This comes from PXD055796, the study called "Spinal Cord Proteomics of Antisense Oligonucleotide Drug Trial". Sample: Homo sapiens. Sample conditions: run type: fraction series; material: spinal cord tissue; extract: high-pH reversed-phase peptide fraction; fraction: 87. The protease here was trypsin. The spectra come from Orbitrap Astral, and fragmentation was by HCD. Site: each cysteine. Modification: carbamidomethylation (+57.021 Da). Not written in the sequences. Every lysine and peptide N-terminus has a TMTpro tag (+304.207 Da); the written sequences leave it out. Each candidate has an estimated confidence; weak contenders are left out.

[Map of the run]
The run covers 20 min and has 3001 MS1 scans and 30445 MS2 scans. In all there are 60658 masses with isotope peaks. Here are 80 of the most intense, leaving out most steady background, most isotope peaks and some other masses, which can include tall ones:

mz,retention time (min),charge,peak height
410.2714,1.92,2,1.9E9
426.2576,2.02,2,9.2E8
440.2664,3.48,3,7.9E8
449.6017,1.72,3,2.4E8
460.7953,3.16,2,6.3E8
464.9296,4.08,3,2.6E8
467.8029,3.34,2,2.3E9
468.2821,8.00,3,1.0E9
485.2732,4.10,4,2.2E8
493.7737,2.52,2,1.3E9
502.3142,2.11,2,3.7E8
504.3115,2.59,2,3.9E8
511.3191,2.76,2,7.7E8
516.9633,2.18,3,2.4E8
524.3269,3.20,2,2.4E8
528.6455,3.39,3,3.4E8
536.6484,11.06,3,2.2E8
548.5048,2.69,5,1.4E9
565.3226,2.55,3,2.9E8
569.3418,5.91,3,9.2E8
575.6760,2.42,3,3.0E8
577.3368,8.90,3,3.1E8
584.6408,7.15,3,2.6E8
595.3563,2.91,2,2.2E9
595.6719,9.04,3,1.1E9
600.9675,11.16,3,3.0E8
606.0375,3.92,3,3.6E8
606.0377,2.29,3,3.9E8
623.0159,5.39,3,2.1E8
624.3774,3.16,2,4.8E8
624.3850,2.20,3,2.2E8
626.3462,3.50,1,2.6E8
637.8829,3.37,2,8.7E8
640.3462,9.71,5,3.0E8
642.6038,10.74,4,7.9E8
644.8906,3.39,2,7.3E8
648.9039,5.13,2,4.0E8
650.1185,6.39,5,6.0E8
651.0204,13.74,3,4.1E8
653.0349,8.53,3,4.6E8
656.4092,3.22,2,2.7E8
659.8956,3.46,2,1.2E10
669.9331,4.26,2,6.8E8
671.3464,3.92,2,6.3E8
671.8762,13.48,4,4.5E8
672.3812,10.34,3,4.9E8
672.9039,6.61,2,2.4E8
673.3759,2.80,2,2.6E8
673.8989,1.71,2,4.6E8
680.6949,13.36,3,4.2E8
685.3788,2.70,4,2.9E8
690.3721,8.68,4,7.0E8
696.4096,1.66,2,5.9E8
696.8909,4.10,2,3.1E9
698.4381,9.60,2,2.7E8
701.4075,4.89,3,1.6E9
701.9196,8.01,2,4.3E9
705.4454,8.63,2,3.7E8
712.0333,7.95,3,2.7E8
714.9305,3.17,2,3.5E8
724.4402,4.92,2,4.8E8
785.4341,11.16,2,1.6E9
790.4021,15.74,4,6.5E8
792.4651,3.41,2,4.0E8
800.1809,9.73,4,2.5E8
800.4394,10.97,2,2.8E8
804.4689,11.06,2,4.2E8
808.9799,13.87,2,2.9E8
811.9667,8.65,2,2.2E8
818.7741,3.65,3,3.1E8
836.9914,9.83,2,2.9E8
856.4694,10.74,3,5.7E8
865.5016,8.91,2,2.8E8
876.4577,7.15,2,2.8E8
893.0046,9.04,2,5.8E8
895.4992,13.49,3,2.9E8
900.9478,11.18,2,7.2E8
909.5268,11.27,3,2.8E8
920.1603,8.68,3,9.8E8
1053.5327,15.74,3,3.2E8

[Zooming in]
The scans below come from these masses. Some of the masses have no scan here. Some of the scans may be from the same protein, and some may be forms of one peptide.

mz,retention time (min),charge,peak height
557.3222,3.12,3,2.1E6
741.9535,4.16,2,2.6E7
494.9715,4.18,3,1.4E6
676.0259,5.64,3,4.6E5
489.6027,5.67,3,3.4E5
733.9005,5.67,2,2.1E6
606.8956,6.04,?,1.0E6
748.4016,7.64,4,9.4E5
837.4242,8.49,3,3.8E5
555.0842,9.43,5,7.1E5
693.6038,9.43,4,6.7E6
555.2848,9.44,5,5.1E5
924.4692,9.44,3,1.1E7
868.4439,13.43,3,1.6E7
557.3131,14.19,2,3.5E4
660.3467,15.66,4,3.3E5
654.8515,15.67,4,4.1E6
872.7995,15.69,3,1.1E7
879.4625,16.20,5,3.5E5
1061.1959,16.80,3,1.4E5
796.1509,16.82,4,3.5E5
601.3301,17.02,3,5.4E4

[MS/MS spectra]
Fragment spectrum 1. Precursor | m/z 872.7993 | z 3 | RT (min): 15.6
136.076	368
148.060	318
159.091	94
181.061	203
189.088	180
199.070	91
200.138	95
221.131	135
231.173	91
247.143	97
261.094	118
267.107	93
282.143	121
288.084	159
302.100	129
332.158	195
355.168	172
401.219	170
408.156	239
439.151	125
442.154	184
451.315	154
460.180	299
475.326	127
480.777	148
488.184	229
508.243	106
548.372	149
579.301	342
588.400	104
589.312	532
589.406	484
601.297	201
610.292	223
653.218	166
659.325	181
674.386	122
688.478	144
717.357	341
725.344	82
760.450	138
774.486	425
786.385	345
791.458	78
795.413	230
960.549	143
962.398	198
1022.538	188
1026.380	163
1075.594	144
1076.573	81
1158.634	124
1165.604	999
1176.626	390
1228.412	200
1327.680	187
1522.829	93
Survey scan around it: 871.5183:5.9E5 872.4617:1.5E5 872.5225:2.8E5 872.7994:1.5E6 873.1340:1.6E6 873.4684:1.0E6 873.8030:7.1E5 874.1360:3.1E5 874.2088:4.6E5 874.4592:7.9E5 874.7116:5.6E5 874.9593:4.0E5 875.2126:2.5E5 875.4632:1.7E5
Putative peptide: GIIWGEDTLMEYLENPK
Estimated confidence: 99%
Source protein: Cytochrome c (CYCS, P99999)
Fragment ions:
* 451.315 = y1
* 548.372 = y2
* 791.458 = y4
* 1327.680 = y8
* 475.326 = b2
* 588.400 = b3
* 774.486 = b4
* 960.549 = b6
* 1075.594 = b7
* 1176.626 = b8
* 1158.634 = b8-H2O
* 302.100 = int. GED
* 136.076 = imm. Y
* 159.091 = imm. W

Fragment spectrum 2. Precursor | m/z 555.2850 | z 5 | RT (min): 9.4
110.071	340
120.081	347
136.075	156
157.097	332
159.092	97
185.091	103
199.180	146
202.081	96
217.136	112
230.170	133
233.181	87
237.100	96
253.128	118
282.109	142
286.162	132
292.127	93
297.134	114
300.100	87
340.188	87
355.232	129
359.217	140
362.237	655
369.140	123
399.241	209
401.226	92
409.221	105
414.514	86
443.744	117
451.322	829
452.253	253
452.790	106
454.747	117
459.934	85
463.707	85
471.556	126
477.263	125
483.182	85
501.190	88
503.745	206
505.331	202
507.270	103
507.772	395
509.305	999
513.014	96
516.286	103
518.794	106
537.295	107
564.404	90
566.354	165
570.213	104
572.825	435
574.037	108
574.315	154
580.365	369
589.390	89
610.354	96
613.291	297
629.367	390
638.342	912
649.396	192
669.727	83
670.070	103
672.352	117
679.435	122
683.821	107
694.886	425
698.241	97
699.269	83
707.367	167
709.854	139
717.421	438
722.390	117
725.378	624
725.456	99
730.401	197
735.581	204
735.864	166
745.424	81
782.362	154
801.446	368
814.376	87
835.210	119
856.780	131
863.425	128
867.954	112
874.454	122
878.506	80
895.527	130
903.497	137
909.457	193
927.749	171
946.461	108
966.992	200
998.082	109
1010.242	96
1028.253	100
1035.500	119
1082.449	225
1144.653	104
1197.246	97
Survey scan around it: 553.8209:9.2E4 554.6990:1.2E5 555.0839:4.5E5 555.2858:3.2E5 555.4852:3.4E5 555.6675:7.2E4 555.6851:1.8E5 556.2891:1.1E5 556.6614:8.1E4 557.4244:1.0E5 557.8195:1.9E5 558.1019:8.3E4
Putative peptide: GFESPSDNSSAMLLQWHEK picked at isotope +1
Estimated confidence: 99%
Source protein: Actin-related protein 2/3 complex subunit 5 (ARPC5, O15511)
Fragment ions:
* 451.322 = y1
* 580.365 = y2
* 717.421 = y3
* 359.217 = y3++
* 903.497 = y4
* 452.253 = y4++
* 516.286 = y5++
* 1144.653 = y6
* 572.825 = y6++
* 629.367 = y7++
* 694.886 = y8++
* 730.401 = y9++
* 874.454 = y12++
* 362.237 = b1
* 509.305 = b2
* 638.342 = b3
* 725.378 = b4
* 909.457 = b6
* 443.744 = y4-NH3++
* 507.270 = y5-H2O++
* 507.772 = y5-NH3++
* 966.992 = y14-NH3++
* 707.367 = b4-H2O
* 610.354 = a3
* 157.097 = int. SP-CO
* 185.091 = int. SP
* 202.081 = int. NS
* 355.232 = int. LLQ
* 501.190 = int. PSDNS
* 110.071 = imm. H
* 120.081 = imm. F
* 159.092 = imm. W

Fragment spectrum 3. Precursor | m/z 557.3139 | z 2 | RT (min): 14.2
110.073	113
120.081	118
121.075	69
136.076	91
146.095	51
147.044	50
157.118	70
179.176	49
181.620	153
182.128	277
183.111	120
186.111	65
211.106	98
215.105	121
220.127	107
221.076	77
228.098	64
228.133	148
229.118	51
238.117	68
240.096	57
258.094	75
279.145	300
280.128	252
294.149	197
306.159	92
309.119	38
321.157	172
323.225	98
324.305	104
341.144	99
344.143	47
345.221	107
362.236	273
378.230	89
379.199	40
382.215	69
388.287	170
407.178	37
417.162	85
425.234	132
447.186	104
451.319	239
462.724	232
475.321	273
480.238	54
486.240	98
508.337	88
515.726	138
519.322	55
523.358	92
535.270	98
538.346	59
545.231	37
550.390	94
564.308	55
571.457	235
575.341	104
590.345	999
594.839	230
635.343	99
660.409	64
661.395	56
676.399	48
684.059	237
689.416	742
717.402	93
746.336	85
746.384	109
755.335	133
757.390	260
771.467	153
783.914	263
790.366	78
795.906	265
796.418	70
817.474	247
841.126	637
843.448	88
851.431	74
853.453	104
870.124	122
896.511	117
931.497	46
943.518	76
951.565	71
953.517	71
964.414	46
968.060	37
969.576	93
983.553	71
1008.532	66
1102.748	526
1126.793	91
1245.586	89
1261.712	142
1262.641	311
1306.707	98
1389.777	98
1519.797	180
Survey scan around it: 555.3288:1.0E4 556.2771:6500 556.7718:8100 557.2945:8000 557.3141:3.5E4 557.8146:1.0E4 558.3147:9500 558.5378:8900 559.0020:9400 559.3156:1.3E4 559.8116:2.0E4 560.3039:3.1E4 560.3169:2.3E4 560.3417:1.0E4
Putative peptide: no peptide assigned

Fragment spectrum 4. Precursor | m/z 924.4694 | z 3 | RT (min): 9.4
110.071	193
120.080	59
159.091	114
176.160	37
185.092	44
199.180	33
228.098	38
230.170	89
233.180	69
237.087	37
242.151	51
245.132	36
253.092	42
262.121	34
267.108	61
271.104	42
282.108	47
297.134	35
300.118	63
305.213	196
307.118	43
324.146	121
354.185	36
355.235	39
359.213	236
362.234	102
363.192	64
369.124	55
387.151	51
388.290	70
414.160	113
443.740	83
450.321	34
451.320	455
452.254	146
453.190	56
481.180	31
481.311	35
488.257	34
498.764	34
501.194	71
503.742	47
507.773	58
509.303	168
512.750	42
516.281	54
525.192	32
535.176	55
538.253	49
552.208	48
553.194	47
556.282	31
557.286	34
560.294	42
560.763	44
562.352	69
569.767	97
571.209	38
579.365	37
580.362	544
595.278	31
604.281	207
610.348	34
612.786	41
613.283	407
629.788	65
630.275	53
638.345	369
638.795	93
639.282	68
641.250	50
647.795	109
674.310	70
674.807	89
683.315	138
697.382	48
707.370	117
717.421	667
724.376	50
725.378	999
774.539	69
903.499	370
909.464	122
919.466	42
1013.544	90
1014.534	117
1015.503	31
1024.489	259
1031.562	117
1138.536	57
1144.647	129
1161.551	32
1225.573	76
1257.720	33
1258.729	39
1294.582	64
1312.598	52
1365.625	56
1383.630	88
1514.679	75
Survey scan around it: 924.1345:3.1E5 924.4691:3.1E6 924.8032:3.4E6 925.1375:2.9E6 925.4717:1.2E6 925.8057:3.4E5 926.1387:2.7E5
Putative peptide: GFESPSDNSSAMLLQWHEK
Estimated confidence: 99%
Source protein: Actin-related protein 2/3 complex subunit 5 (ARPC5, O15511)
Fragment ions:
* 451.320 = y1
* 580.362 = y2
* 717.421 = y3
* 359.213 = y3++
* 903.499 = y4
* 452.254 = y4++
* 1031.562 = y5
* 516.281 = y5++
* 1144.647 = y6
* 1257.720 = y7
* 362.234 = b1
* 509.303 = b2
* 638.345 = b3
* 725.378 = b4
* 909.464 = b6
* 1024.489 = b7
* 1138.536 = b8
* 1225.573 = b9
* 1312.598 = b10
* 1383.630 = b11
* 1514.679 = b12
* 562.352 = y2-H2O
* 443.740 = y4-NH3++
* 1013.544 = y5-H2O
* 1014.534 = y5-NH3
* 507.773 = y5-NH3++
* 1015.503 = y15-NH3++
* 707.370 = b4-H2O
* 1294.582 = b10-H2O
* 1365.625 = b11-H2O
* 481.311 = a2
* 610.348 = a3
* 697.382 = a4
* 185.092 = int. SP
* 242.151 = int. LQ
* 245.132 = int. ML
* 267.108 = int. HE
* 282.108 = int. PSD-H2O
* 300.118 = int. PSD
* 324.146 = int. WH
* 355.235 = int. LLQ
* 387.151 = int. SPSD
* 414.160 = int. PSDN
* 453.190 = int. WHE
* 501.194 = int. PSDNS
* 110.071 = imm. H
* 120.080 = imm. F
* 159.091 = imm. W
* 305.213 = cleaved tag
* 1258.729 = y7 isotope

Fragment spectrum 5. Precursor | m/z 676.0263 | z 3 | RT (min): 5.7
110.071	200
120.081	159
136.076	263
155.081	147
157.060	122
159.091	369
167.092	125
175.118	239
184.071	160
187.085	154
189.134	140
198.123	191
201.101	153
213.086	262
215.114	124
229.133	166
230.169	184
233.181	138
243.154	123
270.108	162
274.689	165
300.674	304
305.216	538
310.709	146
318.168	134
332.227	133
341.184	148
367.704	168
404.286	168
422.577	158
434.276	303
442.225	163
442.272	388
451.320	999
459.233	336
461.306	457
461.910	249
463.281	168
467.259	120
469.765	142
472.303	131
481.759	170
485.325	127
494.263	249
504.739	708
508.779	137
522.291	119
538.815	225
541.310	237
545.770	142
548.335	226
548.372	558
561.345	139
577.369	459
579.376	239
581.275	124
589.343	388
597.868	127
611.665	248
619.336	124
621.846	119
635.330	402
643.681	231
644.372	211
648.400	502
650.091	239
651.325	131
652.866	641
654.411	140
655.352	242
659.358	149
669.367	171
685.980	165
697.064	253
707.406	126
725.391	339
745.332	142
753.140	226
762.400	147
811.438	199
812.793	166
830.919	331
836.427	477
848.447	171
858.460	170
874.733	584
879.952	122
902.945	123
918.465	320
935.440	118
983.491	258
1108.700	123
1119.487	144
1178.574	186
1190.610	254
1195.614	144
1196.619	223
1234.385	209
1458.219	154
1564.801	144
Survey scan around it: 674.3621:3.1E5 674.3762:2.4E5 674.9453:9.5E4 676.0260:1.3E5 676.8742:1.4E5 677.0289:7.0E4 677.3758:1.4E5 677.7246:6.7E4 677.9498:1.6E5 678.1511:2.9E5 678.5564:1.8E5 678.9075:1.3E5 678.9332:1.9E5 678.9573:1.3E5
Putative peptide: SQDVNCVAWNPK
Estimated confidence: 60%
Close rivals: something else (40%)
Source protein: Probable cytosolic iron-sulfur protein assembly protein CIAO1 (CIAO1, O76071), if the peptide is right
Fragment ions:
* 451.320 = y1
* 548.372 = y2
* 274.689 = y2++
* 635.330 = b3
* 848.447 = b5
* 1178.574 = b8
* 159.091 = imm. W
* 305.216 = cleaved tag

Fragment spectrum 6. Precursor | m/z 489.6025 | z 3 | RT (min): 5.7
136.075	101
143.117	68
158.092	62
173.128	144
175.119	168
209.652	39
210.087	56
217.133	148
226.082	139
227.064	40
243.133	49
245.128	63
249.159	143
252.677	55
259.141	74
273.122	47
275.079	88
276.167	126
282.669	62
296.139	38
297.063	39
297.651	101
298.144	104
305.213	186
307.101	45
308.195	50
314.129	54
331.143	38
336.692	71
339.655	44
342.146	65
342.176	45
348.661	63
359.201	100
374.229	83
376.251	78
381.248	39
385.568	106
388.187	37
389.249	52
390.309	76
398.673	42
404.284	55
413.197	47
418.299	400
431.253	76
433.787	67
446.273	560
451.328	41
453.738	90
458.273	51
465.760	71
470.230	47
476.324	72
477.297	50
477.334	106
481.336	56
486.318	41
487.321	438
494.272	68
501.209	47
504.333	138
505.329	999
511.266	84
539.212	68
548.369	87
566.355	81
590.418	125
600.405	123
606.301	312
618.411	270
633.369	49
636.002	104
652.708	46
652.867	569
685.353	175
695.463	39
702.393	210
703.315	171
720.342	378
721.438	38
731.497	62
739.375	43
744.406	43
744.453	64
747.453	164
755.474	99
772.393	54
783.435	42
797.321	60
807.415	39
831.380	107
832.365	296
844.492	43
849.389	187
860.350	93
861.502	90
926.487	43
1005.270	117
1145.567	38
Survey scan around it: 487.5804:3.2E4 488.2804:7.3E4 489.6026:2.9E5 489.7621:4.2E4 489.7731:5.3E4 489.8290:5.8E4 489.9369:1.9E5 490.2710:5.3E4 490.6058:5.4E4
Putative peptide: LSLENCGLTR
Estimated confidence: 99%
Source protein: Inter-alpha-trypsin inhibitor heavy chain H5 (ITIH5, Q86UX2)
Fragment ions:
* 175.119 = y1
* 276.167 = y2
* 389.249 = y3
* 446.273 = y4
* 606.301 = y5
* 720.342 = y6
* 849.389 = y7
* 418.299 = b1
* 505.329 = b2
* 618.411 = b3
* 747.453 = b4
* 861.502 = b5
* 158.092 = y1-NH3
* 259.141 = y2-NH3
* 703.315 = y6-NH3
* 831.380 = y7-H2O
* 832.365 = y7-NH3
* 487.321 = b2-H2O
* 600.405 = b3-H2O
* 390.309 = a1
* 477.334 = a2
* 590.418 = a3
* 243.133 = int. LE
* 275.079 = int. NC
* 331.143 = int. CGL
* 305.213 = cleaved tag

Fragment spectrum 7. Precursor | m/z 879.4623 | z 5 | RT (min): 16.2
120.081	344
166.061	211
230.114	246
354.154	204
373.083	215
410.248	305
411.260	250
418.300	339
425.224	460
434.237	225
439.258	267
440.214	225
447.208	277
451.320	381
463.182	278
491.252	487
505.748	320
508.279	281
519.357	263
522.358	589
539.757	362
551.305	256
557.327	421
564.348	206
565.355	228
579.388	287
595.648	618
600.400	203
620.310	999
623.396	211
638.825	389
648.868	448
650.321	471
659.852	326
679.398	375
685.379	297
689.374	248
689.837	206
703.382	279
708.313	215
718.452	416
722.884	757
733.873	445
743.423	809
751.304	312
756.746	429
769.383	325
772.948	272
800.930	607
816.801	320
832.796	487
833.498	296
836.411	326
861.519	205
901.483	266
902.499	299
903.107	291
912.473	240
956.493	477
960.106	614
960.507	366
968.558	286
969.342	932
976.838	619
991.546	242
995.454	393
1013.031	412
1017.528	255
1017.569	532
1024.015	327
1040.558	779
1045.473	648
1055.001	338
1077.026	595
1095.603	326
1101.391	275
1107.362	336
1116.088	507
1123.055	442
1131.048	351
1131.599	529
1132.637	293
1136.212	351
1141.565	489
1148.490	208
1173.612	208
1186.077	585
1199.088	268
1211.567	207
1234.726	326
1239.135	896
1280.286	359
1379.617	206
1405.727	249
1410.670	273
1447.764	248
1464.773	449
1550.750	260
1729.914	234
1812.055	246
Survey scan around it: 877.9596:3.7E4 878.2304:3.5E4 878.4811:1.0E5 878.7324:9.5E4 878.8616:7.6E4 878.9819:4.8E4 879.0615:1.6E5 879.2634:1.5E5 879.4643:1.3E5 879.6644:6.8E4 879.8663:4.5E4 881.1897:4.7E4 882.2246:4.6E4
Putative peptide: LTCNDTSAALLISHIVQSEIGDFDEALDREHLAK picked at isotope +3
Estimated confidence: 55%
Close rivals: something else (45%)
Source protein: FERM, ARHGEF and pleckstrin domain-containing protein 1 (FARP1, Q9Y4F1), if the peptide is right
Fragment ions:
* 451.320 = y1
* 522.358 = y2
* 743.423 = y10++
* 800.930 = y11++
* 960.507 = y14++
* 418.300 = b1
* 1464.773 = b11
* 901.483 = b14++
* 1729.914 = y12-H2O
* 1447.764 = b11-NH3
* 120.081 = imm. F

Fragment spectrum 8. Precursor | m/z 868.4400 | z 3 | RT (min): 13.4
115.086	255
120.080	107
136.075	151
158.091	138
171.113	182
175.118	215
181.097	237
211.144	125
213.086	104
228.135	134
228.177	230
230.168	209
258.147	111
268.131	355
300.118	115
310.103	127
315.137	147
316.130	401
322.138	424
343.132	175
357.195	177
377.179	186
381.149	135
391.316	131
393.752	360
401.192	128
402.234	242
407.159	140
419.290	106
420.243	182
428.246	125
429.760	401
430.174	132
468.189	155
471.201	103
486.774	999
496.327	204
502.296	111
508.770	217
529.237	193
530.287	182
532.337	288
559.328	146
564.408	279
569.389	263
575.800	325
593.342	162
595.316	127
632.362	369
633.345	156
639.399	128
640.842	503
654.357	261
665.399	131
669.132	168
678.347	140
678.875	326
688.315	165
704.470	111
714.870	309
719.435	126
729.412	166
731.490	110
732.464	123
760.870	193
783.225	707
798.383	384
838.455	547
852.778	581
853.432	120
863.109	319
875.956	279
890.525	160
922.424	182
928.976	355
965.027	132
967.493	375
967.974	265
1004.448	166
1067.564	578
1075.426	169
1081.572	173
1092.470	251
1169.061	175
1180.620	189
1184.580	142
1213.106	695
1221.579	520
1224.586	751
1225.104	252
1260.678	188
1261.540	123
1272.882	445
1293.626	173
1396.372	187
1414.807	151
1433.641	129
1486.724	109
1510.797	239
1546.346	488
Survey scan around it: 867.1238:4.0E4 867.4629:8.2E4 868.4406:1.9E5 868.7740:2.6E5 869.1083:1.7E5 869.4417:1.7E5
Putative peptide: none found

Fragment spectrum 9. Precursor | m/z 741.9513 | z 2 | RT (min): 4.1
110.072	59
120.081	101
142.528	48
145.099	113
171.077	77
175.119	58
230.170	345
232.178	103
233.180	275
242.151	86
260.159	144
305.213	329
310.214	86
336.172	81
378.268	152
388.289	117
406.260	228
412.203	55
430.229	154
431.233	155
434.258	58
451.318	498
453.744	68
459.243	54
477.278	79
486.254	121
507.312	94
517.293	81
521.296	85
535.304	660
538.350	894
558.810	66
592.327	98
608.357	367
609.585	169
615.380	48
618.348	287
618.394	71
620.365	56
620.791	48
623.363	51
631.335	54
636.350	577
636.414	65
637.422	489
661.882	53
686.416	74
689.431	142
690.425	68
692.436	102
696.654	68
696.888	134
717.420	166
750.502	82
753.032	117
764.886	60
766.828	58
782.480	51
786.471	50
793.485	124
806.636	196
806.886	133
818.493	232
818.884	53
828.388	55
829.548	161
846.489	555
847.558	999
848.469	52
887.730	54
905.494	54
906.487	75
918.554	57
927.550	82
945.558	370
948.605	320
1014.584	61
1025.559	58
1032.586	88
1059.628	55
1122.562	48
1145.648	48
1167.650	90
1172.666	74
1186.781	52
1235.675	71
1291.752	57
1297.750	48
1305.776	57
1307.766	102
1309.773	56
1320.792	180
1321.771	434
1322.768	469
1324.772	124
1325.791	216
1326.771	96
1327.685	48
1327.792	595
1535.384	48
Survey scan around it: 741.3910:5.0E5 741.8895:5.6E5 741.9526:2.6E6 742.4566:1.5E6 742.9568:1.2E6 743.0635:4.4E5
Putative peptide: TETPIVSK
Estimated confidence: 99%
Source protein: Vesicle-associated membrane protein-associated protein B/C (VAPB, O95292)
Fragment ions:
* 451.318 = y1
* 538.350 = y2
* 637.422 = y3
* 750.502 = y4
* 847.558 = y5
* 948.605 = y6
* 406.260 = b1
* 535.304 = b2
* 636.350 = b3
* 846.489 = b5
* 945.558 = b6
* 1032.586 = b7
* 829.548 = y5-H2O
* 1059.628 = y7-H2O
* 517.293 = b2-H2O
* 618.348 = b3-H2O
* 927.550 = b6-H2O
* 1014.584 = b7-H2O
* 378.268 = a1
* 507.312 = a2
* 608.357 = a3
* 818.493 = a5
* 310.214 = int. PIV
* 305.213 = cleaved tag

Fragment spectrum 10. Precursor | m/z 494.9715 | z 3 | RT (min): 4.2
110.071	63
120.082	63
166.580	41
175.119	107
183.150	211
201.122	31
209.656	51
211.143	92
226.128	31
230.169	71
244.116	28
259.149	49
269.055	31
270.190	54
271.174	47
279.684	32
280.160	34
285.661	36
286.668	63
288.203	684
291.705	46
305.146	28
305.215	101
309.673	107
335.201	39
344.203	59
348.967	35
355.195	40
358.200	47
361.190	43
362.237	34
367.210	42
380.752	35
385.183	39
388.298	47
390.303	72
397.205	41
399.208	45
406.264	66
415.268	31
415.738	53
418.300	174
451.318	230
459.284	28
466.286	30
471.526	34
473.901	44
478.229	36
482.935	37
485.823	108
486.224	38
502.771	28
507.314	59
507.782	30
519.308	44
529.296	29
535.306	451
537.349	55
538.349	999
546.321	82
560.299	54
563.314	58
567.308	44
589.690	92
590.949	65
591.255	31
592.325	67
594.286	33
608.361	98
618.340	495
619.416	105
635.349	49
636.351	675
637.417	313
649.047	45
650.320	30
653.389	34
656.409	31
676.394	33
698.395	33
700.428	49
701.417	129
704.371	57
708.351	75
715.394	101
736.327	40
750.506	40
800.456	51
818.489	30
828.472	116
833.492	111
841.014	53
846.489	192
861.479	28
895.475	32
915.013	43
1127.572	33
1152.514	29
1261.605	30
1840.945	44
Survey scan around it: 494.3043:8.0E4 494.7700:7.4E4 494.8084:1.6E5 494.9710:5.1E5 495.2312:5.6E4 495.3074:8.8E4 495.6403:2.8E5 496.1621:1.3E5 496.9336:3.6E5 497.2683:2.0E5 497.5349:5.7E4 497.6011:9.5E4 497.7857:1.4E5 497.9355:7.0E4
The same neutral mass as scan 9, at another charge and at about the same time. The peaks in common include that scan's b1, b2, b3, b5, y1, y2, y3 and y4.
Putative peptide: TETPIVSK
Estimated confidence: 99%
Source protein: Vesicle-associated membrane protein-associated protein B/C (VAPB, O95292)
Fragment ions:
* 451.318 = y1
* 538.349 = y2
* 637.417 = y3
* 750.506 = y4
* 406.264 = b1
* 535.306 = b2
* 636.351 = b3
* 846.489 = b5
* 619.416 = y3-H2O
* 466.286 = y6-NH3++
* 618.340 = b3-H2O
* 715.394 = b4-H2O
* 828.472 = b5-H2O
* 507.314 = a2
* 608.361 = a3
* 818.489 = a5
* 183.150 = int. PI-CO
* 211.143 = int. PI
* 305.215 = cleaved tag

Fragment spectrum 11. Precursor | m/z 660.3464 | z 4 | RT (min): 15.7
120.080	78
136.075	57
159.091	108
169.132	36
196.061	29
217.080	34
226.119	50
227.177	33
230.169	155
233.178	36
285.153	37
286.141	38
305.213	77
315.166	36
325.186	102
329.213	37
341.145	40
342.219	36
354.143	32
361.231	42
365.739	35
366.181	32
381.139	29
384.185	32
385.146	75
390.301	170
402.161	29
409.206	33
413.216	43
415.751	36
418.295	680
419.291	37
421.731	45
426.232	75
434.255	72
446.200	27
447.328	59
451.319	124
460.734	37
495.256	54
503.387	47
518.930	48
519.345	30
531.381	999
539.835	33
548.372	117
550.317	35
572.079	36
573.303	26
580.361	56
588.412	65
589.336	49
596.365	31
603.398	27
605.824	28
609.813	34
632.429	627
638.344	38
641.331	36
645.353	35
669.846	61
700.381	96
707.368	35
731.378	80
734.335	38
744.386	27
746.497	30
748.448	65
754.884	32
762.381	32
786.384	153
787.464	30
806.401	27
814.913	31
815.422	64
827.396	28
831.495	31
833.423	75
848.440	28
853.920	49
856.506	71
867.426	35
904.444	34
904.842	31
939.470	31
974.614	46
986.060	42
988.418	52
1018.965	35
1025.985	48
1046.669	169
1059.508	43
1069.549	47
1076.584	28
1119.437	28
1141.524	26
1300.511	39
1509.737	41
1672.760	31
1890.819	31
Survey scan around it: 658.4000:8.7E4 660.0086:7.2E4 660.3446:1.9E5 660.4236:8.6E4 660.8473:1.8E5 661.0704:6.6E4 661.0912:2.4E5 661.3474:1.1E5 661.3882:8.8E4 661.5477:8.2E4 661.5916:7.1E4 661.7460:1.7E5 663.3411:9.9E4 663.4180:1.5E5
Putative peptide: no confident match

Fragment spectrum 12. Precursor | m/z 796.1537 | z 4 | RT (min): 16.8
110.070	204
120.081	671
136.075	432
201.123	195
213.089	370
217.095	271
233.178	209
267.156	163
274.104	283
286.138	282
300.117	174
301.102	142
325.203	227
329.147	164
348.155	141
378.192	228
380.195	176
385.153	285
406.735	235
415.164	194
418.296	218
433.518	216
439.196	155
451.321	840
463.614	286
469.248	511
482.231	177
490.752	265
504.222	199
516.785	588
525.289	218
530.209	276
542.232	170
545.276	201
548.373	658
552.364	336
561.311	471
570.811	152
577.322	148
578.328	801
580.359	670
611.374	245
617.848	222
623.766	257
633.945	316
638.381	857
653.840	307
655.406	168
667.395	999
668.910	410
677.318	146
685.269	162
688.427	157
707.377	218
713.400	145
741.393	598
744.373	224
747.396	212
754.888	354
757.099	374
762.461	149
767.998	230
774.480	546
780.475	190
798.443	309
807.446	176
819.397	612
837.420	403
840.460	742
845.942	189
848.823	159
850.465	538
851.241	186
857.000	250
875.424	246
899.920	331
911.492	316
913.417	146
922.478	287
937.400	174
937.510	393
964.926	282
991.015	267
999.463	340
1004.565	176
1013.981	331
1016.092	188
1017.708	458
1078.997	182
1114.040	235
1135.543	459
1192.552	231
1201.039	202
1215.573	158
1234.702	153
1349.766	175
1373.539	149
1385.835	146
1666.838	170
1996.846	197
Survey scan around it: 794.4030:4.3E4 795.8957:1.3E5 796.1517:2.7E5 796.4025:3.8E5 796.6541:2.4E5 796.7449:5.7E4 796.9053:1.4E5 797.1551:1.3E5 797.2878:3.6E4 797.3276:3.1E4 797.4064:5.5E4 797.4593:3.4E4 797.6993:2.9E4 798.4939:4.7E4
Putative peptide: YGLPDSLAILSEMGEVTDGMMDTK
Estimated confidence: 90%
Source protein: PAT complex subunit CCDC47 (CCDC47, Q96A33)
Fragment ions:
* 451.321 = y1
* 552.364 = y2
* 667.395 = y3
* 798.443 = y4
* 638.381 = b3
* 850.465 = b5
* 937.510 = b6
* 1234.702 = b9
* 1114.040 = y18-H2O++
* 1215.573 = y20-NH3++
* 136.075 = imm. Y

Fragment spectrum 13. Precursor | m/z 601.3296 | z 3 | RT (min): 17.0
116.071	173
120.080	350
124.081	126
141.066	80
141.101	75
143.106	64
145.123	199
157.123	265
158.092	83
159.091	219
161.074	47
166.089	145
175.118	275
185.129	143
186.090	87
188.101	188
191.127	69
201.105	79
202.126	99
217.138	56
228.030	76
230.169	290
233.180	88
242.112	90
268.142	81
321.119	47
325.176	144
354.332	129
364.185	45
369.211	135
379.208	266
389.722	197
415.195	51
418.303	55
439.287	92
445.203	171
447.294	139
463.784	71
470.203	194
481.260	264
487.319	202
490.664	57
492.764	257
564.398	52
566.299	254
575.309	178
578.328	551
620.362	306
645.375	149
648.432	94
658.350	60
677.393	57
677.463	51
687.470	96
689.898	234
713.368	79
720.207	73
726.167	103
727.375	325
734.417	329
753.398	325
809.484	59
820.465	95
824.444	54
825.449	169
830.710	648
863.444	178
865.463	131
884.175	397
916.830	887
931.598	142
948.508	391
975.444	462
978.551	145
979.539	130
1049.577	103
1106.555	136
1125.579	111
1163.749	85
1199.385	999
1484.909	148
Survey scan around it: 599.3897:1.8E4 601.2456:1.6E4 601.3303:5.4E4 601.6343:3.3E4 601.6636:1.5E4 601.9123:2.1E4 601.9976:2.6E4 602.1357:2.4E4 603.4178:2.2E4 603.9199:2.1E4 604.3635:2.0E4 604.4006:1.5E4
Putative peptide: AAMVGMLANFLGFR
Estimated confidence: 99%
Source protein: Angiotensinogen (AGT, P01019)
Fragment ions:
* 175.118 = y1
* 379.208 = y3
* 753.398 = y6
* 824.444 = y7
* 1125.579 = y10
* 447.294 = b2
* 578.328 = b3
* 677.393 = b4
* 734.417 = b5
* 865.463 = b6
* 978.551 = b7
* 1049.577 = b8
* 158.092 = y1-NH3
* 120.080 = imm. F

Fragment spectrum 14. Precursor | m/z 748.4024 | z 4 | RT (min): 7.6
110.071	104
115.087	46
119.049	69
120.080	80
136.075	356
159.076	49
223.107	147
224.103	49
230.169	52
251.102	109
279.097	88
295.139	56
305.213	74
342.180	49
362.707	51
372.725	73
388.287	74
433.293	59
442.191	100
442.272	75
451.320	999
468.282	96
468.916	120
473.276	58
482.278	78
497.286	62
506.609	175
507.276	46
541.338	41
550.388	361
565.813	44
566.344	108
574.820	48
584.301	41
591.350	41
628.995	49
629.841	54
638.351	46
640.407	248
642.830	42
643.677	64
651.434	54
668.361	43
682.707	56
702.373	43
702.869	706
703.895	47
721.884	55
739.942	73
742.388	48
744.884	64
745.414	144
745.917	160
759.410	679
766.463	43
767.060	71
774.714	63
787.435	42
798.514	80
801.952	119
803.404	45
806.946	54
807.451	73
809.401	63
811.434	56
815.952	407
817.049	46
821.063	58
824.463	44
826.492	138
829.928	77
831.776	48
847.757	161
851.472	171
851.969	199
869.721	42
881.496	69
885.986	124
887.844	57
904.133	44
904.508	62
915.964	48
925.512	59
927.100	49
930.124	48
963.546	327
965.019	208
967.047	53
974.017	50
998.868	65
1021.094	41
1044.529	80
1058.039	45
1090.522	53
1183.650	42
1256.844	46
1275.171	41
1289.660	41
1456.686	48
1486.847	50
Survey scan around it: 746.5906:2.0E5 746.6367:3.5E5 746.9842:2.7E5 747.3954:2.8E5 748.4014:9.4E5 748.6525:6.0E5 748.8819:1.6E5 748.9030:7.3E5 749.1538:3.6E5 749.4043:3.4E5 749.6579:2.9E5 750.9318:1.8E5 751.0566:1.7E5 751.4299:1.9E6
Putative peptide: HVVWHPSQELLASASYDDTVK
Estimated confidence: 99%
Source protein: Probable cytosolic iron-sulfur protein assembly protein CIAO1 (CIAO1, O76071)
Fragment ions:
* 451.320 = y1
* 550.388 = y2
* 651.434 = y3
* 766.463 = y4
* 881.496 = y5
* 1289.660 = y9
* 1275.171 = y20++
* 442.272 = b1
* 541.338 = b2
* 640.407 = b3
* 826.492 = b4
* 963.546 = b5
* 482.278 = b5++
* 638.351 = b8++
* 702.869 = b9++
* 468.916 = b9+++
* 759.410 = b10++
* 506.609 = b10+++
* 815.952 = b11++
* 851.472 = b12++
* 974.017 = b15++
* 742.388 = b17+++
* 473.276 = b5-H2O++
* 629.841 = b8-NH3++
* 806.946 = b11-H2O++
* 807.451 = b11-NH3++
* 885.986 = b13-H2O++
* 965.019 = b15-H2O++
* 159.076 = int. AS
* 223.107 = int. SY-CO
* 251.102 = int. SY
* 279.097 = int. YD
* 442.191 = int. PSQE
* 668.361 = int. PSQELL
* 110.071 = imm. H
* 136.075 = imm. Y
* 305.213 = cleaved tag
* 851.969 = b12++ isotope

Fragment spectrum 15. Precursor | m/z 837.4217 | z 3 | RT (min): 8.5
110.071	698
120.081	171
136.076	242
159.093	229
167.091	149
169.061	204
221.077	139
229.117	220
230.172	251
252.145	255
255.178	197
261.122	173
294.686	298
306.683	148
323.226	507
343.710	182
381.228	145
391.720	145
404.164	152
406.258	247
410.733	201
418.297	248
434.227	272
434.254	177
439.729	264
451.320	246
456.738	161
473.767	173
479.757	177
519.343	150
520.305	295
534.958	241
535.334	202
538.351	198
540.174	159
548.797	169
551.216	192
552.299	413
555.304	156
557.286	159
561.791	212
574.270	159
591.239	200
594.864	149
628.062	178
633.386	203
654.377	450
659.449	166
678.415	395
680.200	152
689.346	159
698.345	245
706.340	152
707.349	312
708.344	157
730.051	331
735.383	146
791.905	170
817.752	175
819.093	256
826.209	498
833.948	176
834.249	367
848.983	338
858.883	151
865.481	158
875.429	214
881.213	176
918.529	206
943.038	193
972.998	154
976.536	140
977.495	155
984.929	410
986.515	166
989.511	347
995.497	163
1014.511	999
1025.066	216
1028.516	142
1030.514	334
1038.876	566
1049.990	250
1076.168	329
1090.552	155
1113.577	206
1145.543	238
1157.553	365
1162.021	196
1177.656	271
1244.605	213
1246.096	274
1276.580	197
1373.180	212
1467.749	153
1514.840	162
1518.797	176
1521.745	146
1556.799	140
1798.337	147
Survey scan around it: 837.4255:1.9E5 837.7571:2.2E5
Putative peptide: EFVTGMSGMYHGDLTEK
Estimated confidence: 90%
Source protein: TBC1 domain family member 9B (TBC1D9B, Q66K14)
Fragment ions:
* 451.320 = y1
* 552.299 = y7++
* 434.254 = b1
* 1113.577 = b8
* 1244.605 = b9
* 858.883 = b13++
* 406.258 = a1
* 110.071 = imm. H
* 120.081 = imm. F
* 136.076 = imm. Y

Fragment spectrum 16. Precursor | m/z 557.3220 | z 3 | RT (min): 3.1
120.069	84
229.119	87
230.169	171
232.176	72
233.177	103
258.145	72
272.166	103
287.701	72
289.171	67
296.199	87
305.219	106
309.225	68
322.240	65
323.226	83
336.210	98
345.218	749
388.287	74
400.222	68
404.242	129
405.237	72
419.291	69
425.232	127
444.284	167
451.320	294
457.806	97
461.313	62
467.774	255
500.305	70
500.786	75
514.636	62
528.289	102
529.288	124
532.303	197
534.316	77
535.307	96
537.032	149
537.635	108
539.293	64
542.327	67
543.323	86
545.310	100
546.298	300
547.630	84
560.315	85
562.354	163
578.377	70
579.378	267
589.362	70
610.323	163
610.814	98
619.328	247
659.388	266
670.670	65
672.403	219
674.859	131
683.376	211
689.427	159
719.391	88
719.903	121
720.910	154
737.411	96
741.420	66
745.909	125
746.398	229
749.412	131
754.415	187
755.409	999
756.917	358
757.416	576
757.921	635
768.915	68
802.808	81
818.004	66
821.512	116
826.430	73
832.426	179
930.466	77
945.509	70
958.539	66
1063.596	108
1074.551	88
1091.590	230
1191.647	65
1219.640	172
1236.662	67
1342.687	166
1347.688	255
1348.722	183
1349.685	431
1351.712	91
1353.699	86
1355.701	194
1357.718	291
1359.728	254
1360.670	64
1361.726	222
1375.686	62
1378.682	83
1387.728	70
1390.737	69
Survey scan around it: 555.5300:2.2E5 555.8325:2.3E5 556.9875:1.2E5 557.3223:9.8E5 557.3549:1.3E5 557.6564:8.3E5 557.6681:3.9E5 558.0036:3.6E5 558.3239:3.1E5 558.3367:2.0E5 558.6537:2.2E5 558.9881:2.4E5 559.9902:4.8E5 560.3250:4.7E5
Putative peptide: RLDCLEQK
Estimated confidence: 95%
Source protein: Centrosomal protein of 44 kDa (CEP44, Q9C0F1)
Fragment ions:
* 451.320 = y1
* 579.378 = y2
* 821.512 = y4
* 461.313 = b1
* 287.701 = b2++
* 689.427 = b3
* 345.218 = b3++
* 425.232 = b4++
* 1091.590 = b6
* 546.298 = b6++
* 1219.640 = b7
* 610.323 = b7++
* 562.354 = y2-NH3
* 1191.647 = y7-H2O
* 672.403 = b3-NH3
* 336.210 = b3-H2O++
* 832.426 = b4-NH3
* 945.509 = b5-NH3
* 1074.551 = b6-NH3
* 1063.596 = a6

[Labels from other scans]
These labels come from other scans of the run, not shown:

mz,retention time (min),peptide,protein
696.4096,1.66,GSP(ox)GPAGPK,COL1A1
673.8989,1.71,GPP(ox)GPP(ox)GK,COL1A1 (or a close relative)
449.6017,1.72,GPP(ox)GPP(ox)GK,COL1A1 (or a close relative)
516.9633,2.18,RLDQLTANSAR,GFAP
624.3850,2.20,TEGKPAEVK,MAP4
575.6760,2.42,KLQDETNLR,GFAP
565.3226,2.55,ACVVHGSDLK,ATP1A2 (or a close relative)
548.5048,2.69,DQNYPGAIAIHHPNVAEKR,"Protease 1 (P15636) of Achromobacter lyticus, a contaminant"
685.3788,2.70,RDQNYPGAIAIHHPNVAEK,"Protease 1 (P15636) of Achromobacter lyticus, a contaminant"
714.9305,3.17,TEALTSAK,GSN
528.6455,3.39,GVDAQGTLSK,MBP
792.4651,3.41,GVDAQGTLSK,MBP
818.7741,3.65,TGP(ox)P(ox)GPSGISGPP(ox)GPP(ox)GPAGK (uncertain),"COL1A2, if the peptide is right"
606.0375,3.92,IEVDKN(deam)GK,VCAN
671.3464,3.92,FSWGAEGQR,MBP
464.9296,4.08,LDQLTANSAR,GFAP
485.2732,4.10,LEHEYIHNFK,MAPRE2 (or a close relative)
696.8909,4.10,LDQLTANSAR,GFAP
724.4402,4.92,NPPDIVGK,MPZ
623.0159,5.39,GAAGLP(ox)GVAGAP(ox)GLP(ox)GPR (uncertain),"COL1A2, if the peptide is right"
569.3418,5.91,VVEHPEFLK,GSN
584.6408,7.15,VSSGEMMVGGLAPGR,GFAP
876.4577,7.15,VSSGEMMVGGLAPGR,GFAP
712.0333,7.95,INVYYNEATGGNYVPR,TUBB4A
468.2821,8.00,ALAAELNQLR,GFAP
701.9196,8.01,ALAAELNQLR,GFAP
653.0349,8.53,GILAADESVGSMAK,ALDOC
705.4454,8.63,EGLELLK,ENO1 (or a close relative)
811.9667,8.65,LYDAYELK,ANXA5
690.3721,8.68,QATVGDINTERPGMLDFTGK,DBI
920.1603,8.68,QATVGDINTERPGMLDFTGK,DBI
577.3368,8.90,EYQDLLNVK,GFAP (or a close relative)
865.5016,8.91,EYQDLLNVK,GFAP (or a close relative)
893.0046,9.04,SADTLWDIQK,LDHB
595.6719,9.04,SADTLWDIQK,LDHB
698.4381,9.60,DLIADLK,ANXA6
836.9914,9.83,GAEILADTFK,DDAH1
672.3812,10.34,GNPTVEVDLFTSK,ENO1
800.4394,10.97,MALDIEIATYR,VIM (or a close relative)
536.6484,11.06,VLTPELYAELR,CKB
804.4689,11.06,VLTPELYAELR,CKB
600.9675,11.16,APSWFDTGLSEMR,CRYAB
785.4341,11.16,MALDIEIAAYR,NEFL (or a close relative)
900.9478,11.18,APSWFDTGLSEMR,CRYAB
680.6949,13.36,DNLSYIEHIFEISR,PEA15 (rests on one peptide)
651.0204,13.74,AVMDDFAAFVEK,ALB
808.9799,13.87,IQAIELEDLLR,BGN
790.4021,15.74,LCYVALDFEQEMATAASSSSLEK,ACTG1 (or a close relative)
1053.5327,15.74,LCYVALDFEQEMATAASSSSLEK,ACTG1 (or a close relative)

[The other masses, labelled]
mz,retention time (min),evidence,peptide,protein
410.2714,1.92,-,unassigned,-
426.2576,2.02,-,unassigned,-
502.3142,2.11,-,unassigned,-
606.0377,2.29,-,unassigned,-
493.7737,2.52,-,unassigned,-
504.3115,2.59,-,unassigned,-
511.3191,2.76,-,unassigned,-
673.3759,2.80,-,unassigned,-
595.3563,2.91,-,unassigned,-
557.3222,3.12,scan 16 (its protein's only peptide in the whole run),RLDCLEQK,CEP44 (rests on one peptide)
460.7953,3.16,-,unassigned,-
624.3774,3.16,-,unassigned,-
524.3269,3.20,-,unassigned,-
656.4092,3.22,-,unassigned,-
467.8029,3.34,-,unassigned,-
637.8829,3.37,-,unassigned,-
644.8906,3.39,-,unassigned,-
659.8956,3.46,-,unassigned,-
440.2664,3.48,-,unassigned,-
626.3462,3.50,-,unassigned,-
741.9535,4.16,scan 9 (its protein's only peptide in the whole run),TETPIVSK,VAPB (rests on one peptide)
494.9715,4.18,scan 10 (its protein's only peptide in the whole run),TETPIVSK,VAPB (rests on one peptide)
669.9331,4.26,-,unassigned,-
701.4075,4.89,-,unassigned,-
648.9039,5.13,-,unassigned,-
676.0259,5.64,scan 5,SQDVNCVAWNPK (uncertain),"CIAO1, if the peptide is right"
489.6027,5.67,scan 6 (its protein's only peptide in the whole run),LSLENCGLTR,ITIH5 (rests on one peptide)
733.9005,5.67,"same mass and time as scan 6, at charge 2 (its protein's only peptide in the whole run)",LSLENCGLTR,ITIH5 (rests on one peptide)
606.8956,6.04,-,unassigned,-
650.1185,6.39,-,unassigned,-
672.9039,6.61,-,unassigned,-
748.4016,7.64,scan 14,HVVWHPSQELLASASYDDTVK,CIAO1
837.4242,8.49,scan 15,EFVTGMSGMYHGDLTEK,TBC1D9B
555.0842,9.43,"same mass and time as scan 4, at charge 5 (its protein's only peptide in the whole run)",GFESPSDNSSAMLLQWHEK,ARPC5 (rests on one peptide)
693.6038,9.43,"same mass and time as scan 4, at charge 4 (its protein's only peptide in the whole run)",GFESPSDNSSAMLLQWHEK,ARPC5 (rests on one peptide)
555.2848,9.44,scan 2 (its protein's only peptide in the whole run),GFESPSDNSSAMLLQWHEK picked at isotope +1,ARPC5 (rests on one peptide)
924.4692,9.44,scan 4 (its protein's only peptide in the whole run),GFESPSDNSSAMLLQWHEK,ARPC5 (rests on one peptide)
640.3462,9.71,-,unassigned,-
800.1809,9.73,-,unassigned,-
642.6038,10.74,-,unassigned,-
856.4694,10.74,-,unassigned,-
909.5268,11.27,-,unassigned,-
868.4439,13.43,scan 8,unassigned,-
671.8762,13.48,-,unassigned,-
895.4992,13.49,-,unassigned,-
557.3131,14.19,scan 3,unassigned,-
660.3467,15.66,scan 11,unassigned,-
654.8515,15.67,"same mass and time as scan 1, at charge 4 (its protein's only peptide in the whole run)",GIIWGEDTLMEYLENPK,CYCS (rests on one peptide)
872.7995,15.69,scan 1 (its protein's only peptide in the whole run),GIIWGEDTLMEYLENPK,CYCS (rests on one peptide)
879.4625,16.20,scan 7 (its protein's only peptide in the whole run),LTCNDTSAALLISHIVQSEIGDFDEALDREHLAK picked at isotope +3 (uncertain),"FARP1, if the peptide is right (rests on one peptide)"
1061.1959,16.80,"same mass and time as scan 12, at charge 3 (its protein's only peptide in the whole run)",YGLPDSLAILSEMGEVTDGMMDTK,CCDC47 (rests on one peptide)
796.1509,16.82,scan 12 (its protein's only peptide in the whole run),YGLPDSLAILSEMGEVTDGMMDTK,CCDC47 (rests on one peptide)
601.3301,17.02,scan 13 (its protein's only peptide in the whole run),AAMVGMLANFLGFR,AGT (rests on one peptide)